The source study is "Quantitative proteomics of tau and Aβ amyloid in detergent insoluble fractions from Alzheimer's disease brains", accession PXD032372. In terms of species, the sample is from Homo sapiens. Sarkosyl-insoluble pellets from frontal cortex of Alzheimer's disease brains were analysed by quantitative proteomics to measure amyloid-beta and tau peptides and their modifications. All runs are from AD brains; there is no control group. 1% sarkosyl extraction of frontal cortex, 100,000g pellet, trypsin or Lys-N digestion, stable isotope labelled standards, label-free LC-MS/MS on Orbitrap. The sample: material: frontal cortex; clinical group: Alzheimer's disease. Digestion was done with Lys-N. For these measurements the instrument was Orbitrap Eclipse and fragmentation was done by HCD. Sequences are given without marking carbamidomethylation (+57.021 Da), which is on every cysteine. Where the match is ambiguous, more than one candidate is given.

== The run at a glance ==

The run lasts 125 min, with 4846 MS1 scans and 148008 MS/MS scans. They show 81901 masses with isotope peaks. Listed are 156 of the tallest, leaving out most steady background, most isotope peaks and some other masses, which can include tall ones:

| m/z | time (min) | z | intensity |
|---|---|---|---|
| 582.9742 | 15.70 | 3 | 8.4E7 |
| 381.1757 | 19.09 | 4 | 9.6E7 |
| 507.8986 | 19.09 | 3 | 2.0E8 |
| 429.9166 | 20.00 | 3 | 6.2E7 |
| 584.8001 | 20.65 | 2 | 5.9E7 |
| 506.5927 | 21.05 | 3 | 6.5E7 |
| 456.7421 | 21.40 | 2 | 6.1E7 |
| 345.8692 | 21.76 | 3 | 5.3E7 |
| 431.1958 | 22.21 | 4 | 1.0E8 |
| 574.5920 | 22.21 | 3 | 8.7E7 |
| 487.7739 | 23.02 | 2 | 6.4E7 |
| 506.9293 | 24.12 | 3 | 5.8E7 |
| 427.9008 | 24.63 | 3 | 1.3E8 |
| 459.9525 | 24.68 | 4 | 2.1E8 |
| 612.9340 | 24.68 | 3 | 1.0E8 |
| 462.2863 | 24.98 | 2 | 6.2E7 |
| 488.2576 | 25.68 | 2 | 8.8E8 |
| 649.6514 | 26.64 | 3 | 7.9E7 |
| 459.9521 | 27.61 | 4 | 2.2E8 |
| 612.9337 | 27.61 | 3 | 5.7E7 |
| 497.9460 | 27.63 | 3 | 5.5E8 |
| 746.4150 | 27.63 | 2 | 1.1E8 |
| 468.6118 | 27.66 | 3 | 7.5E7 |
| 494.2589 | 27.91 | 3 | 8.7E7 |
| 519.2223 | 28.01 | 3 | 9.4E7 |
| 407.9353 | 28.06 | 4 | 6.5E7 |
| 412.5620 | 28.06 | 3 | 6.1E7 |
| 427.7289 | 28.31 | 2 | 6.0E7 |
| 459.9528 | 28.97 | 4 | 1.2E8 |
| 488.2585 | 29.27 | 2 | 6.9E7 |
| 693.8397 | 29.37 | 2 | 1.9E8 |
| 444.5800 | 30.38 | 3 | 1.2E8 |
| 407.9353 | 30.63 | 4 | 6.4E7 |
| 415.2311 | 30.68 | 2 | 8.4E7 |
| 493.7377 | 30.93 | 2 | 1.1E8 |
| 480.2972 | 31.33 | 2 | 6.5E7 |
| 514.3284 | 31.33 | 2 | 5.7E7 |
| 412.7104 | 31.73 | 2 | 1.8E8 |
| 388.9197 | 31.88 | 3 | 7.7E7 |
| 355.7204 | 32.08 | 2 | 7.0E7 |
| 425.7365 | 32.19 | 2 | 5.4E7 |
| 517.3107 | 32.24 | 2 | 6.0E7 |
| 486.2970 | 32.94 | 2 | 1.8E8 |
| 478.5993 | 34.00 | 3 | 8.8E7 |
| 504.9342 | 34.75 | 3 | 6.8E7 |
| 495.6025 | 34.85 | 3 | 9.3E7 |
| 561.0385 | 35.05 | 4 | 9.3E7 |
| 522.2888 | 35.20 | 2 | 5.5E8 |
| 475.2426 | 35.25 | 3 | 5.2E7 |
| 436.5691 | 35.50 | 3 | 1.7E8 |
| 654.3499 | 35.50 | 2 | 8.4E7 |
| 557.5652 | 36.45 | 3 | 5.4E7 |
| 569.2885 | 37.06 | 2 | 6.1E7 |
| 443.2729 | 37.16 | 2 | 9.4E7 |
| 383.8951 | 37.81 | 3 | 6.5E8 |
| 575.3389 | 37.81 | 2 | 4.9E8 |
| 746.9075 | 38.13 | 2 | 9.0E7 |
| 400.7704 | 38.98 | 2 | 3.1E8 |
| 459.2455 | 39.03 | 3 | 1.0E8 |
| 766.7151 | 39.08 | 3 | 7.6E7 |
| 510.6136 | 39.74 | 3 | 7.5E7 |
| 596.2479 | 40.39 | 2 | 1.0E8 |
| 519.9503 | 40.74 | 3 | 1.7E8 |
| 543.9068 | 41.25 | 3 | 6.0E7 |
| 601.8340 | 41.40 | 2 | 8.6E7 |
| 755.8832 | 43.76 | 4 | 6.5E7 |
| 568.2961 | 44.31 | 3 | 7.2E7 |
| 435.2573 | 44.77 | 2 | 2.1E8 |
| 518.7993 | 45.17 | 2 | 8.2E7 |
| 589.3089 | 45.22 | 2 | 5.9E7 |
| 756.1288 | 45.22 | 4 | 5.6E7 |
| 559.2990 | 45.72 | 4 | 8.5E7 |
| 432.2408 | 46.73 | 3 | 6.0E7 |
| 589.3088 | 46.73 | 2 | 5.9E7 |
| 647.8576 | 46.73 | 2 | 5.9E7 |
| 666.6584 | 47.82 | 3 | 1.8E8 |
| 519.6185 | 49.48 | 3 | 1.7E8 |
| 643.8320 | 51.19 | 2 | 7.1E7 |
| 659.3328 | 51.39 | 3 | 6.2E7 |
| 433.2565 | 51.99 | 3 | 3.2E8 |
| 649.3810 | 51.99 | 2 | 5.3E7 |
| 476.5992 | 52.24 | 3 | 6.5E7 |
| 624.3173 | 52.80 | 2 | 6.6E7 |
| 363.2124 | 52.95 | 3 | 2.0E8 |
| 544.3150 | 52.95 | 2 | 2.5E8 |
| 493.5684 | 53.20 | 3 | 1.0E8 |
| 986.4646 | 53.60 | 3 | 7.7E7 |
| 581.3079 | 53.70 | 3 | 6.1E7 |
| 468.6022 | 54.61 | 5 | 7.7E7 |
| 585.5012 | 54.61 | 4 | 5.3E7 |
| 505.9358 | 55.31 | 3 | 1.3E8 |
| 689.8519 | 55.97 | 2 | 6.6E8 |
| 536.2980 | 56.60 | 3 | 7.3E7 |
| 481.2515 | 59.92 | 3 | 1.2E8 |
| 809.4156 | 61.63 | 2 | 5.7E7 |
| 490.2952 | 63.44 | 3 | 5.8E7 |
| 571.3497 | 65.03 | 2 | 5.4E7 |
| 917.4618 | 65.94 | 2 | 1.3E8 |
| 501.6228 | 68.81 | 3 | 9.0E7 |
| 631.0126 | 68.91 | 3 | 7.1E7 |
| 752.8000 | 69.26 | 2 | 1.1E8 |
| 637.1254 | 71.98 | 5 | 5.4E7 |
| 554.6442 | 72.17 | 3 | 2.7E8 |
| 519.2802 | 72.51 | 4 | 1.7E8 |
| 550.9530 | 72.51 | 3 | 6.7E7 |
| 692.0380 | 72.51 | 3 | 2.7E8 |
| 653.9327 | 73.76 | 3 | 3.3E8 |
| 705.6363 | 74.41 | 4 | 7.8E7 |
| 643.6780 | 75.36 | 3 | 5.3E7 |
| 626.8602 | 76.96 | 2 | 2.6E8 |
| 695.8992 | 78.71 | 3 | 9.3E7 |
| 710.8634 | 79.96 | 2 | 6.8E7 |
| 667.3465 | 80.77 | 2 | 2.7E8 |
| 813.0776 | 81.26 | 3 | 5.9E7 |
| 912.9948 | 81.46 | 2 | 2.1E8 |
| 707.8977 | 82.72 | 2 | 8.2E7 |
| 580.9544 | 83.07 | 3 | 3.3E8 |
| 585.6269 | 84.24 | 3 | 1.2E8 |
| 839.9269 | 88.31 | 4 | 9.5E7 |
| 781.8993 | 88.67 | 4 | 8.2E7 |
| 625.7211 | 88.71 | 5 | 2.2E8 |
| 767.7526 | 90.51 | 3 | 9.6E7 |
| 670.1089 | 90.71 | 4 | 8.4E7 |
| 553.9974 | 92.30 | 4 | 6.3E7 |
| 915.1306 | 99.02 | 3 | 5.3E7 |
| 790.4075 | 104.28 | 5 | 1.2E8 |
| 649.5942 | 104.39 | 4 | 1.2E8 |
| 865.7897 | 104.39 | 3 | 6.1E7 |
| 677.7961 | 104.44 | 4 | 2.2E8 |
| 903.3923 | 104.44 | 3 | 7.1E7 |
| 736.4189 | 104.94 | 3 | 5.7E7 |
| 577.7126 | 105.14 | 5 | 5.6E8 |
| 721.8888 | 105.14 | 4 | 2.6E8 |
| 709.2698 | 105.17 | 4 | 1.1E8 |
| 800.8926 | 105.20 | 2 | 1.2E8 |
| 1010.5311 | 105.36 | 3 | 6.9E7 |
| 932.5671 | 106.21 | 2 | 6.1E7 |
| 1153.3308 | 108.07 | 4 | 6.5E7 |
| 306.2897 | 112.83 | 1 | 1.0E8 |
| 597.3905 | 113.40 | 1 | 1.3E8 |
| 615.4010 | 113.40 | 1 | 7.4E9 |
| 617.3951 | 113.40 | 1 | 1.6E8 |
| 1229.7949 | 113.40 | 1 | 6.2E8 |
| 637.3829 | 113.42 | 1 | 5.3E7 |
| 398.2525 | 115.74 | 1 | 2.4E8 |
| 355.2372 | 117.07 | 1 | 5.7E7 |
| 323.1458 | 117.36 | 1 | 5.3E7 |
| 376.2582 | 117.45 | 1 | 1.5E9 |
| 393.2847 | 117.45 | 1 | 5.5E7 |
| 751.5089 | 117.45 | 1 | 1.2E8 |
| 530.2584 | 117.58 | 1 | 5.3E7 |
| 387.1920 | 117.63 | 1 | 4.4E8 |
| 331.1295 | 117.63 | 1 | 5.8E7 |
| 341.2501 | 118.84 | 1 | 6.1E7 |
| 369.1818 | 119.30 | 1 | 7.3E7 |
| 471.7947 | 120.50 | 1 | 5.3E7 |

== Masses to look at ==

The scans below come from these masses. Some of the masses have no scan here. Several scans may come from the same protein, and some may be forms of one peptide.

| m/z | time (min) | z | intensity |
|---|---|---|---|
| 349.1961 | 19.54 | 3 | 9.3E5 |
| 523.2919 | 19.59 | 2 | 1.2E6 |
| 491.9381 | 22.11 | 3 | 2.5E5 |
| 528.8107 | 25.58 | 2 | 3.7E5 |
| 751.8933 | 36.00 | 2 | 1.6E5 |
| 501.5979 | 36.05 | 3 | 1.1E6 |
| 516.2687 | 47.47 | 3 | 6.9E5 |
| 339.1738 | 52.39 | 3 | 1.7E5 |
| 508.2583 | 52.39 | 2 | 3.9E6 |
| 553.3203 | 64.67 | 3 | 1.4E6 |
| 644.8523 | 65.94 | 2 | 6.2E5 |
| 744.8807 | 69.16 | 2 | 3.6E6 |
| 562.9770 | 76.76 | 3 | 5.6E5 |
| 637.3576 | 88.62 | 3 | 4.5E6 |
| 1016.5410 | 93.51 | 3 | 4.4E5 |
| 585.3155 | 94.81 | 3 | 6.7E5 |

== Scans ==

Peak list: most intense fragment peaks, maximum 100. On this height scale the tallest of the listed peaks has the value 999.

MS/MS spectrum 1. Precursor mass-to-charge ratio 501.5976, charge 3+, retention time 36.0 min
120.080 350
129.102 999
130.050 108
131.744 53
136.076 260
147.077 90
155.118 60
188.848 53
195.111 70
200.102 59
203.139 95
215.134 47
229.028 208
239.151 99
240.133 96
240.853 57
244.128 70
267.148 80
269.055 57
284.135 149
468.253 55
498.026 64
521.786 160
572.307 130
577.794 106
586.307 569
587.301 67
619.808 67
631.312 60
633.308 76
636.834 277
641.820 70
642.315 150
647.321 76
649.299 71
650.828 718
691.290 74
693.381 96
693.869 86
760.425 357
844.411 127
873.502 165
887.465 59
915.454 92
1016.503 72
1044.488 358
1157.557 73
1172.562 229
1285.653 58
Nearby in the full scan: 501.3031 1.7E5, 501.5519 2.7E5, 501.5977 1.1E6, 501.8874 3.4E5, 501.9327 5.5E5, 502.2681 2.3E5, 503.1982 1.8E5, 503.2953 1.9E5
Candidate: KQAETSRLQEELA (0.90)
Source protein: GRIP1-associated protein 1 (GRIPAP1, Q4V328)
Peak labels:
203.139  y2+
521.786  b9++
586.307  b10++
650.828  b11++
1157.557  y10-H2O+
239.151  b2-H2O+
240.133  b2-NH3+
120.080  b2-H2O++
577.794  b10-NH3++
641.820  b11-H2O++
642.315  b11-NH3++

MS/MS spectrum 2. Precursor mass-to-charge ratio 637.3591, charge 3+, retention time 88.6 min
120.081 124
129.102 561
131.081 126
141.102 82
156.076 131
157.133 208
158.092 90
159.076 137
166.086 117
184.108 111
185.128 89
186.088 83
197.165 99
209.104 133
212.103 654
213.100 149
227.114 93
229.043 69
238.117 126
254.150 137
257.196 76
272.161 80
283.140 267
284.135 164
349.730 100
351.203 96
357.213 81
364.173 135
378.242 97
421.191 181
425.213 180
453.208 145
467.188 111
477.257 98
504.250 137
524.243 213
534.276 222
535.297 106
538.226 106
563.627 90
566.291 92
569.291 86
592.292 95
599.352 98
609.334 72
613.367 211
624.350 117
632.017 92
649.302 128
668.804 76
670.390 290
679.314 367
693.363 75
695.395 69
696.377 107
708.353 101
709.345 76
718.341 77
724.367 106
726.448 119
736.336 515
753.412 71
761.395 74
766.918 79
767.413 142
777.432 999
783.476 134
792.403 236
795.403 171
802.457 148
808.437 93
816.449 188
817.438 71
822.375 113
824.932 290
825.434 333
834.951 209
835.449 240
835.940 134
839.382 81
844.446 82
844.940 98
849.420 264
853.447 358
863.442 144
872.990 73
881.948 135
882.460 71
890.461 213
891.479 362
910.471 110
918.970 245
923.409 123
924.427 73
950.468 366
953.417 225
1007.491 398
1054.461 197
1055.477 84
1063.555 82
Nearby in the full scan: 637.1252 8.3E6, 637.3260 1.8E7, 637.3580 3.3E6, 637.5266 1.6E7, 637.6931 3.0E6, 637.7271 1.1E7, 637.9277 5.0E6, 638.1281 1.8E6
Candidate: KLDPITGRSRGFGFVLF (0.90)
Source protein: Heterogeneous nuclear ribonucleoprotein D0 (HNRNPD, Q14103)
Peak labels:
166.086  y1+
378.242  y3+
777.432  y14++
834.951  y15++
891.479  y16++
357.213  b3+
766.918  b14++
816.449  b15++
872.990  b16++
120.081  imm(F)
767.413  b14++ iso1
835.449  y15++ iso1

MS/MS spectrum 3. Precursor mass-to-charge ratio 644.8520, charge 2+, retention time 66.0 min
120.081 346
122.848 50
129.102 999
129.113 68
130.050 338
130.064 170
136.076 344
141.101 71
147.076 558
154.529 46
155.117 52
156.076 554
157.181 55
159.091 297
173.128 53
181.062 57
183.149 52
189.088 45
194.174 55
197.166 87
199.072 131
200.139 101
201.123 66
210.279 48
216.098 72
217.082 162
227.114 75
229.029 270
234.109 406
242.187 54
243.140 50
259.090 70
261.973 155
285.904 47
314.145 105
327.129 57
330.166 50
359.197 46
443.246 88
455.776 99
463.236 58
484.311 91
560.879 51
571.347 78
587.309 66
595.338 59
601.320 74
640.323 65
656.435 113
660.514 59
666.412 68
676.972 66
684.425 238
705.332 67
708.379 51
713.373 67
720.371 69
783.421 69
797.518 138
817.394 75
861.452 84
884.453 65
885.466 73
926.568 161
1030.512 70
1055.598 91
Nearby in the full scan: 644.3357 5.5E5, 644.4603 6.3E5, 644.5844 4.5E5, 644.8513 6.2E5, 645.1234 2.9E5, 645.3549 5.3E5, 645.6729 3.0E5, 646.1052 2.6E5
Candidate: KIIESIIEESQ (0.99)
Source protein: WD repeat-containing protein 44 (WDR44, Q5JSH3)
Peak labels:
147.076  y1+
234.109  y2+
242.187  b2+
484.311  b4+
571.347  b5+
684.425  b6+
797.518  b7+
926.568  b8+
1055.598  b9+
130.050  y1-NH3+
216.098  y2-H2O+
217.082  y2-NH3+
1030.512  y9-NH3+
666.412  b6-H2O+
656.435  a6+
330.166  internal-IES

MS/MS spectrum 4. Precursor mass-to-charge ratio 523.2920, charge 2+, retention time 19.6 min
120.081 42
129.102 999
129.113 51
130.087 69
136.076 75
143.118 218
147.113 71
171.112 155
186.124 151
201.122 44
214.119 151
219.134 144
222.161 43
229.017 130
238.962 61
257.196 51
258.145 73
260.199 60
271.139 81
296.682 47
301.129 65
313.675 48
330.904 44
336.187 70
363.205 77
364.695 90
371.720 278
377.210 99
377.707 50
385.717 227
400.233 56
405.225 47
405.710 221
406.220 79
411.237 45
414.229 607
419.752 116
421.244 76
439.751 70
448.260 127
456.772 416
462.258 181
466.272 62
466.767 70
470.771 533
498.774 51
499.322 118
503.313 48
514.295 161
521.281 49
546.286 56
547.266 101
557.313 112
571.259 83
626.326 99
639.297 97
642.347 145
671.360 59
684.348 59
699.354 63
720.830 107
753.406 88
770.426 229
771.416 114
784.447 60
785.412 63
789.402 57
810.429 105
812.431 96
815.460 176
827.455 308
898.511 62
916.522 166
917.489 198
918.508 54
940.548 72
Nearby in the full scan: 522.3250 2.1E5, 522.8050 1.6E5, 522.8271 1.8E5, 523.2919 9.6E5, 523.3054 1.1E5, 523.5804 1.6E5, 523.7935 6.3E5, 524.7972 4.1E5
Candidate: KKYHNVGLS (0.99)
Source protein: Heterogeneous nuclear ribonucleoprotein D0 (HNRNPD, Q14103)
Peak labels:
219.134  y2+
626.326  y6+
789.402  y7+
917.489  y8+
257.196  b2+
557.313  b4+
671.360  b5+
336.187  b5++
770.426  b6+
385.717  b6++
827.455  b7+
414.229  b7++
940.548  b8+
470.771  b8++
201.122  y2-H2O+
258.145  y3-H2O+
753.406  b6-NH3+
377.210  b6-NH3++
810.429  b7-NH3+
405.225  b7-H2O++
405.710  b7-NH3++
462.258  b8-NH3++
514.295  precursor-H2O++
271.139  internal-NVG
136.076  imm(Y)
Probable co-eluting peptide: KTSTGAPAAIK, charge 2, m/z 522.80; its peaks: y1+ 147.113, y2+ 260.199, y5+ 499.322, b6+ 546.286, b9+ 785.412, y9+ 815.460

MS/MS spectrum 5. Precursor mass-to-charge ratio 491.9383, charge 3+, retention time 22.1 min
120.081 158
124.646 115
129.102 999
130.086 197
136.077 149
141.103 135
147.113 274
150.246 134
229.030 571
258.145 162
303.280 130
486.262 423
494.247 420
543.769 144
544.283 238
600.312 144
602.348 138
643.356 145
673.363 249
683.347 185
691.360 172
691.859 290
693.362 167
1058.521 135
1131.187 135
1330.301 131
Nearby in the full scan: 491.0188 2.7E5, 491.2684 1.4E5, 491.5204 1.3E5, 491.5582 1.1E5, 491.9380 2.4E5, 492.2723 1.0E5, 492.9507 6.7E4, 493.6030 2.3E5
Candidate: KQRESAATDVLQK (0.90)
Source protein: DnaJ homolog subfamily C member 11 (DNAJC11, Q9NVH1)
Peak labels:
147.113  y1+
602.348  y5+
673.363  y12++
494.247  b9++
600.312  b11++
129.102  y1-H2O+
130.086  y1-NH3+
258.145  y2-NH3+
683.347  b6-NH3+
486.262  precursor-NH3+++

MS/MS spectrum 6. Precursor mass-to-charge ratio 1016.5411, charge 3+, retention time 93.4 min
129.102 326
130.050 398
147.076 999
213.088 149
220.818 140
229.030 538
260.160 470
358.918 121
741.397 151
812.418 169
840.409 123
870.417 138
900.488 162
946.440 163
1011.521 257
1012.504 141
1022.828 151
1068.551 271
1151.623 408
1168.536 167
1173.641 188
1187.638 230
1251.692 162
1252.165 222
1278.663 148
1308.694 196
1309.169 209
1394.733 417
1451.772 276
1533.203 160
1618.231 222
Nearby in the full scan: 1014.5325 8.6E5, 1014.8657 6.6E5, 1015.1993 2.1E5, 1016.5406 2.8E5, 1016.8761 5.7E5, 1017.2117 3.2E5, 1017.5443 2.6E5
Candidate: KEGAAGAGVAQAGPLVDGELLRLQAENTALQ (0.90)
Source protein: GRIP1-associated protein 1 (GRIPAP1, Q4V328)
Peak labels:
147.076  y1+
260.160  y2+
741.397  b9+
812.418  b10+
1011.521  b12+
1068.551  b13+
1278.663  b15+
1151.623  b24++
1251.692  b26++
1308.694  b27++
1394.733  b29++
130.050  y1-NH3+
1451.772  y30-NH3++

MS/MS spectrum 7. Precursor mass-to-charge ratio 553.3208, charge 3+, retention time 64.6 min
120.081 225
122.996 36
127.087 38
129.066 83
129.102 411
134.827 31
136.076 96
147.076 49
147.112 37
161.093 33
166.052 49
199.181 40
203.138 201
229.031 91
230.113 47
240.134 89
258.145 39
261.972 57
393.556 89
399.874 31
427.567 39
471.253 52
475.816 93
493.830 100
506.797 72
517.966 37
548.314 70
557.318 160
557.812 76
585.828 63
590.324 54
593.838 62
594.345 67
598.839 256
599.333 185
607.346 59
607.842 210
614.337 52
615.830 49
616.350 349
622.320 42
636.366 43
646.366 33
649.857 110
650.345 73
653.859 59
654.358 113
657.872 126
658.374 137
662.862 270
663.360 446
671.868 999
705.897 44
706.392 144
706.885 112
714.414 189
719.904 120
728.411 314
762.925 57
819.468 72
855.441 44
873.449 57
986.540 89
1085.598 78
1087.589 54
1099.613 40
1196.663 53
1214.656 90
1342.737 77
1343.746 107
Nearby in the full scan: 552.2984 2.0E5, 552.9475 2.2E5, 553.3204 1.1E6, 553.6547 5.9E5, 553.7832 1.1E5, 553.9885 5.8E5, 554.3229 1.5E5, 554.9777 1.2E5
Candidate: KEVIGSRLETTQLLA (0.90)
Source protein: Epimerase family protein SDR39U1 (SDR39U1, Q9NRG7)
Peak labels:
203.138  y2+
646.366  y6+
258.145  b2+
506.797  b9++
557.318  b10++
1214.656  b11+
607.842  b11++
1342.737  b12+
671.868  b12++
728.411  b13++
557.812  y10-NH3++
585.828  y11-H2O++
240.134  b2-H2O+
548.314  b10-H2O++
1196.663  b11-H2O+
598.839  b11-H2O++
599.333  b11-NH3++
662.862  b12-H2O++
663.360  b12-NH3++
719.904  b13-NH3++
230.113  internal-TQ
1343.746  b12+ iso1

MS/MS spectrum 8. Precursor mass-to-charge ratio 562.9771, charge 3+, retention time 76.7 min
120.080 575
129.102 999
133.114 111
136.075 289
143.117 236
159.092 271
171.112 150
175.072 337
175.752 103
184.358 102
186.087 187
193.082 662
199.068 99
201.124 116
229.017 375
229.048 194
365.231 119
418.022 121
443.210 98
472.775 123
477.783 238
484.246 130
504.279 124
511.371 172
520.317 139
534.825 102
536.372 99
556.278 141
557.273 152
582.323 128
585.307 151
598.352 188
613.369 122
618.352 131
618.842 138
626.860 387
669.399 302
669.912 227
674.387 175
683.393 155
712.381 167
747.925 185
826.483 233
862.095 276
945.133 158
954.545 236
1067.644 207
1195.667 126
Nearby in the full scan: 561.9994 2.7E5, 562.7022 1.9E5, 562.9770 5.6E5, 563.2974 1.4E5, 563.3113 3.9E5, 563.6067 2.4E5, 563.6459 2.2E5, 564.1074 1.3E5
Candidate: KRLLWEQLQGLESS (0.99)
Source protein: GRIP1-associated protein 1 (GRIPAP1, Q4V328)
Peak labels:
193.082  y2+
511.371  b4+
826.483  b6+
954.545  b7+
477.783  b7++
1067.644  b8+
598.352  b9++
626.860  b10++
683.393  b11++
747.925  b12++
175.072  y2-H2O+
618.352  b10-NH3++
674.387  b11-H2O++
557.273  internal-LWEQ
159.092  imm(W)

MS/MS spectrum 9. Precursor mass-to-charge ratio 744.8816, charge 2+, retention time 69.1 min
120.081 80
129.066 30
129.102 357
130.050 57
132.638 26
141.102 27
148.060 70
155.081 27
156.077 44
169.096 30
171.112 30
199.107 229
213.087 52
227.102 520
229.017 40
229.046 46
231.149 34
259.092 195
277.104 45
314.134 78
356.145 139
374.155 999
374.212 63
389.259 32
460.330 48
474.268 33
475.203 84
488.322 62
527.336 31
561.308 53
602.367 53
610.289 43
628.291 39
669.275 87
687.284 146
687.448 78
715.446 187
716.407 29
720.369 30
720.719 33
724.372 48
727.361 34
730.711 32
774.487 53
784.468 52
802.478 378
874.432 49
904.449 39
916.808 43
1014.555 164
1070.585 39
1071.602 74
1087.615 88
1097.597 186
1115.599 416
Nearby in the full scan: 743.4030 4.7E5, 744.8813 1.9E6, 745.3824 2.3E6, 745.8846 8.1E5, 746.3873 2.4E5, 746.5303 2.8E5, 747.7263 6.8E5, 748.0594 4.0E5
Candidate: KIFVGGLSPDTPEE (0.99)
Source protein: Heterogeneous nuclear ribonucleoprotein D0 (HNRNPD, Q14103)
Peak labels:
148.060  y1+
277.104  y2+
374.155  y3+
475.203  y4+
687.284  y6+
389.259  b3+
488.322  b4+
602.367  b6+
715.446  b7+
802.478  b8+
1014.555  b10+
1115.599  b11+
130.050  y1-H2O+
259.092  y2-H2O+
356.145  y3-H2O+
669.275  y6-H2O+
527.336  b5-H2O+
784.468  b8-H2O+
1097.597  b11-H2O+
460.330  a4+
774.487  a8+
1087.615  a11+
171.112  internal-GL
199.107  internal-TP
213.087  internal-PD
227.102  internal-PE
314.134  internal-PDT
120.081  imm(F)

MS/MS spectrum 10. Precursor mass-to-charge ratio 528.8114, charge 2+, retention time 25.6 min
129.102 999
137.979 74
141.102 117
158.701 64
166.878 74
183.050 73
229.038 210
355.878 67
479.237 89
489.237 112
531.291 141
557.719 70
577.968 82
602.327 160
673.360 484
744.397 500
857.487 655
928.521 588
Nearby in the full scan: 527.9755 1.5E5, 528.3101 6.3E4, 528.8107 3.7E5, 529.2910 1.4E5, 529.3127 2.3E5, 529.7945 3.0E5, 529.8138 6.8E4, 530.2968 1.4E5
Candidate: KALAAADRLQ (0.99)
Source protein: Ubiquitin-like modifier-activating enzyme ATG7 (ATG7, O95352)
Peak labels:
531.291  y4+
602.327  y5+
673.360  y6+
744.397  y7+
857.487  y8+
928.521  y9+

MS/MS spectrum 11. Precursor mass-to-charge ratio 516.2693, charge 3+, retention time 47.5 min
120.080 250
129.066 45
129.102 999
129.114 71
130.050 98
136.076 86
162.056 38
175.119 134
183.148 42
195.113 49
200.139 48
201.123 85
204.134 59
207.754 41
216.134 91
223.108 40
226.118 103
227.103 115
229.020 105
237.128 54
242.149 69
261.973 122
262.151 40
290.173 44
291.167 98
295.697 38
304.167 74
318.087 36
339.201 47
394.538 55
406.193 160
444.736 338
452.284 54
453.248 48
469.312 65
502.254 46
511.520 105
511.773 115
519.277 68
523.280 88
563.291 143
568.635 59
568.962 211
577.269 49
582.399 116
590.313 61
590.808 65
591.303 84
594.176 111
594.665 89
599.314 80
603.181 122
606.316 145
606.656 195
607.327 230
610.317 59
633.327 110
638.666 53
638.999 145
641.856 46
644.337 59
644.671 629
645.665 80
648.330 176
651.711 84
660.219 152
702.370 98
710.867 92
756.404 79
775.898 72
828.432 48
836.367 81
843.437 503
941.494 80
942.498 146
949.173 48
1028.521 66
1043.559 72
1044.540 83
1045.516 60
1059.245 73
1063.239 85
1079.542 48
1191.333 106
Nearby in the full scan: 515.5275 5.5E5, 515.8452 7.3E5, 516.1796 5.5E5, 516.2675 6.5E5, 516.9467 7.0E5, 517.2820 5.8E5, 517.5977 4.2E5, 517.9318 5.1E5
Candidate: KVLQLEDDSLDSKG (0.90)
Source protein: WD repeat-containing protein 44 (WDR44, Q5JSH3)
Peak labels:
204.134  y2+
291.167  y3+
406.193  y4+
519.277  y5+
606.316  y6+
836.367  y8+
469.312  b4+
582.399  b5+
941.494  b8+
1028.521  b9+
502.254  y5-NH3+
452.284  b4-NH3+
Probable co-eluting peptide: KNLNHVSYGRLTF, charge 3, m/z 516.95; its peaks: b5+ 607.327, y6+ 756.404, y7+ 843.437, y8+ 942.498

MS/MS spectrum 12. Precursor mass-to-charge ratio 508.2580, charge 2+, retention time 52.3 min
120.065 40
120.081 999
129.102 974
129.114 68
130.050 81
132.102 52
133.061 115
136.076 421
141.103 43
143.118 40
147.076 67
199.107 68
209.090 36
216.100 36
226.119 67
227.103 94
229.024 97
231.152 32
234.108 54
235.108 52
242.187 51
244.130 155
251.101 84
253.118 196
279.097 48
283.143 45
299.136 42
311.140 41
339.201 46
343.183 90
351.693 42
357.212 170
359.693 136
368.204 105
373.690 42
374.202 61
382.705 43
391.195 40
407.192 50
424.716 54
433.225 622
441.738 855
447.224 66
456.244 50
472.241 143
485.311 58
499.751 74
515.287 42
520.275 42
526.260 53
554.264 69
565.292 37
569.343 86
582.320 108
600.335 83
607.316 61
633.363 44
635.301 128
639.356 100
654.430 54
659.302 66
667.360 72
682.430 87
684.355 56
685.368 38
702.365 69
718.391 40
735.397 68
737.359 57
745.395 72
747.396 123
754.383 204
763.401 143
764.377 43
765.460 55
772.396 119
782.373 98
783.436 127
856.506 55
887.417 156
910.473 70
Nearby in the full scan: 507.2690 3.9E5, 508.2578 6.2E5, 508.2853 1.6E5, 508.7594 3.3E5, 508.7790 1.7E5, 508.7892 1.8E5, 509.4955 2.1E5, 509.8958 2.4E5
Candidate: KDLKDYFS (0.99)
Source protein: Heterogeneous nuclear ribonucleoprotein D0 (HNRNPD, Q14103)
Peak labels:
253.118  y2+
659.302  y5+
772.396  y6+
887.417  y7+
244.130  b2+
357.212  b3+
485.311  b4+
600.335  b5+
763.401  b6+
910.473  b7+
235.108  y2-H2O+
754.383  y6-H2O+
226.119  b2-H2O+
227.103  b2-NH3+
339.201  b3-H2O+
582.320  b5-H2O+
745.395  b6-H2O+
373.690  b6-NH3++
447.224  b7-NH3++
499.751  precursor-NH3++
407.192  internal-KDY
472.241  internal-DLKD
520.275  internal-LKDY
554.264  internal-KDYF
120.081  imm(F)
136.076  imm(Y)

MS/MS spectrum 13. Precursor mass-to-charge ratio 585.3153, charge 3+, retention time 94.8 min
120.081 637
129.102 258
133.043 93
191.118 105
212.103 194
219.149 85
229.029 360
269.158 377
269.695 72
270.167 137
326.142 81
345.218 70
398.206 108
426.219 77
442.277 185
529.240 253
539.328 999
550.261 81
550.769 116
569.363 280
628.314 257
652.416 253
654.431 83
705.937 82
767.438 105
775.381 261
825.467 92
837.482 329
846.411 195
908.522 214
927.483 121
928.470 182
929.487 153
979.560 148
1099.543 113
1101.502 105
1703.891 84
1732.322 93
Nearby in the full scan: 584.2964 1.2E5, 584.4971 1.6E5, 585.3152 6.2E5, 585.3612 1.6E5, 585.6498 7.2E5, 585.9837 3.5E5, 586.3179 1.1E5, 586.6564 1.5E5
Candidate: KVIDLPGGGAAFVMEHL (0.99)
Source protein: Fructosamine-3-kinase (FN3K, Q9H479)
Peak labels:
269.158  y2+
398.206  y3+
529.240  y4+
628.314  y5+
775.381  y6+
846.411  y7+
569.363  b5+
837.482  b9+
908.522  b10+
979.560  b11+
212.103  internal-PGG
120.081  imm(F)

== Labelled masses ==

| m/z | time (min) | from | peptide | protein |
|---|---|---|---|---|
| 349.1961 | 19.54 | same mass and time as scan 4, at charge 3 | KKYHNVGLS | HNRNPD |
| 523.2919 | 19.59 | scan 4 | KKYHNVGLS | HNRNPD |
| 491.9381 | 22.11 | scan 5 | KQRESAATDVLQK | DNAJC11 |
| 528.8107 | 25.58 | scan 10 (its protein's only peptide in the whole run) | KALAAADRLQ | ATG7 (rests on one peptide) |
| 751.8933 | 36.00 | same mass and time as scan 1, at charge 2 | KQAETSRLQEELA | GRIPAP1 |
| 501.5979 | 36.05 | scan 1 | KQAETSRLQEELA | GRIPAP1 |
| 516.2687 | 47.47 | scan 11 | KVLQLEDDSLDSKG | WDR44 |
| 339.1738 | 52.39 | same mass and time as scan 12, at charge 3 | KDLKDYFS | HNRNPD |
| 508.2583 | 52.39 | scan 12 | KDLKDYFS | HNRNPD |
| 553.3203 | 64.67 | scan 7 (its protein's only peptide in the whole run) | KEVIGSRLETTQLLA | SDR39U1 (rests on one peptide) |
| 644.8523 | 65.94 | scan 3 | KIIESIIEESQ | WDR44 |
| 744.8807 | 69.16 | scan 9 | KIFVGGLSPDTPEE | HNRNPD |
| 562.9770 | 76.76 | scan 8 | KRLLWEQLQGLESS | GRIPAP1 |
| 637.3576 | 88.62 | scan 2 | KLDPITGRSRGFGFVLF | HNRNPD |
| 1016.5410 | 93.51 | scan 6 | KEGAAGAGVAQAGPLVDGELLRLQAENTALQ | GRIPAP1 |
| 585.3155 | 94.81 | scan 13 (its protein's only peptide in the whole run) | KVIDLPGGGAAFVMEHL | FN3K (rests on one peptide) |

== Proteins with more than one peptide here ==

- Scans 1, 6 and 8: 3 peptides of GRIP1-associated protein 1 (GRIPAP1, Q4V328). These scans cover residues 118-148 and 203-229 of its 841 residues.
- Scans 2, 4, 9 and 12: 4 peptides of Heterogeneous nuclear ribonucleoprotein D0 (HNRNPD, Q14103). These scans cover residues 111-118, 129-145, 183-196 and 242-250 of its 355 residues.
- Scans 3 and 11: 2 peptides of WD repeat-containing protein 44 (WDR44, Q5JSH3). These scans cover residues 62-86 of its 913 residues.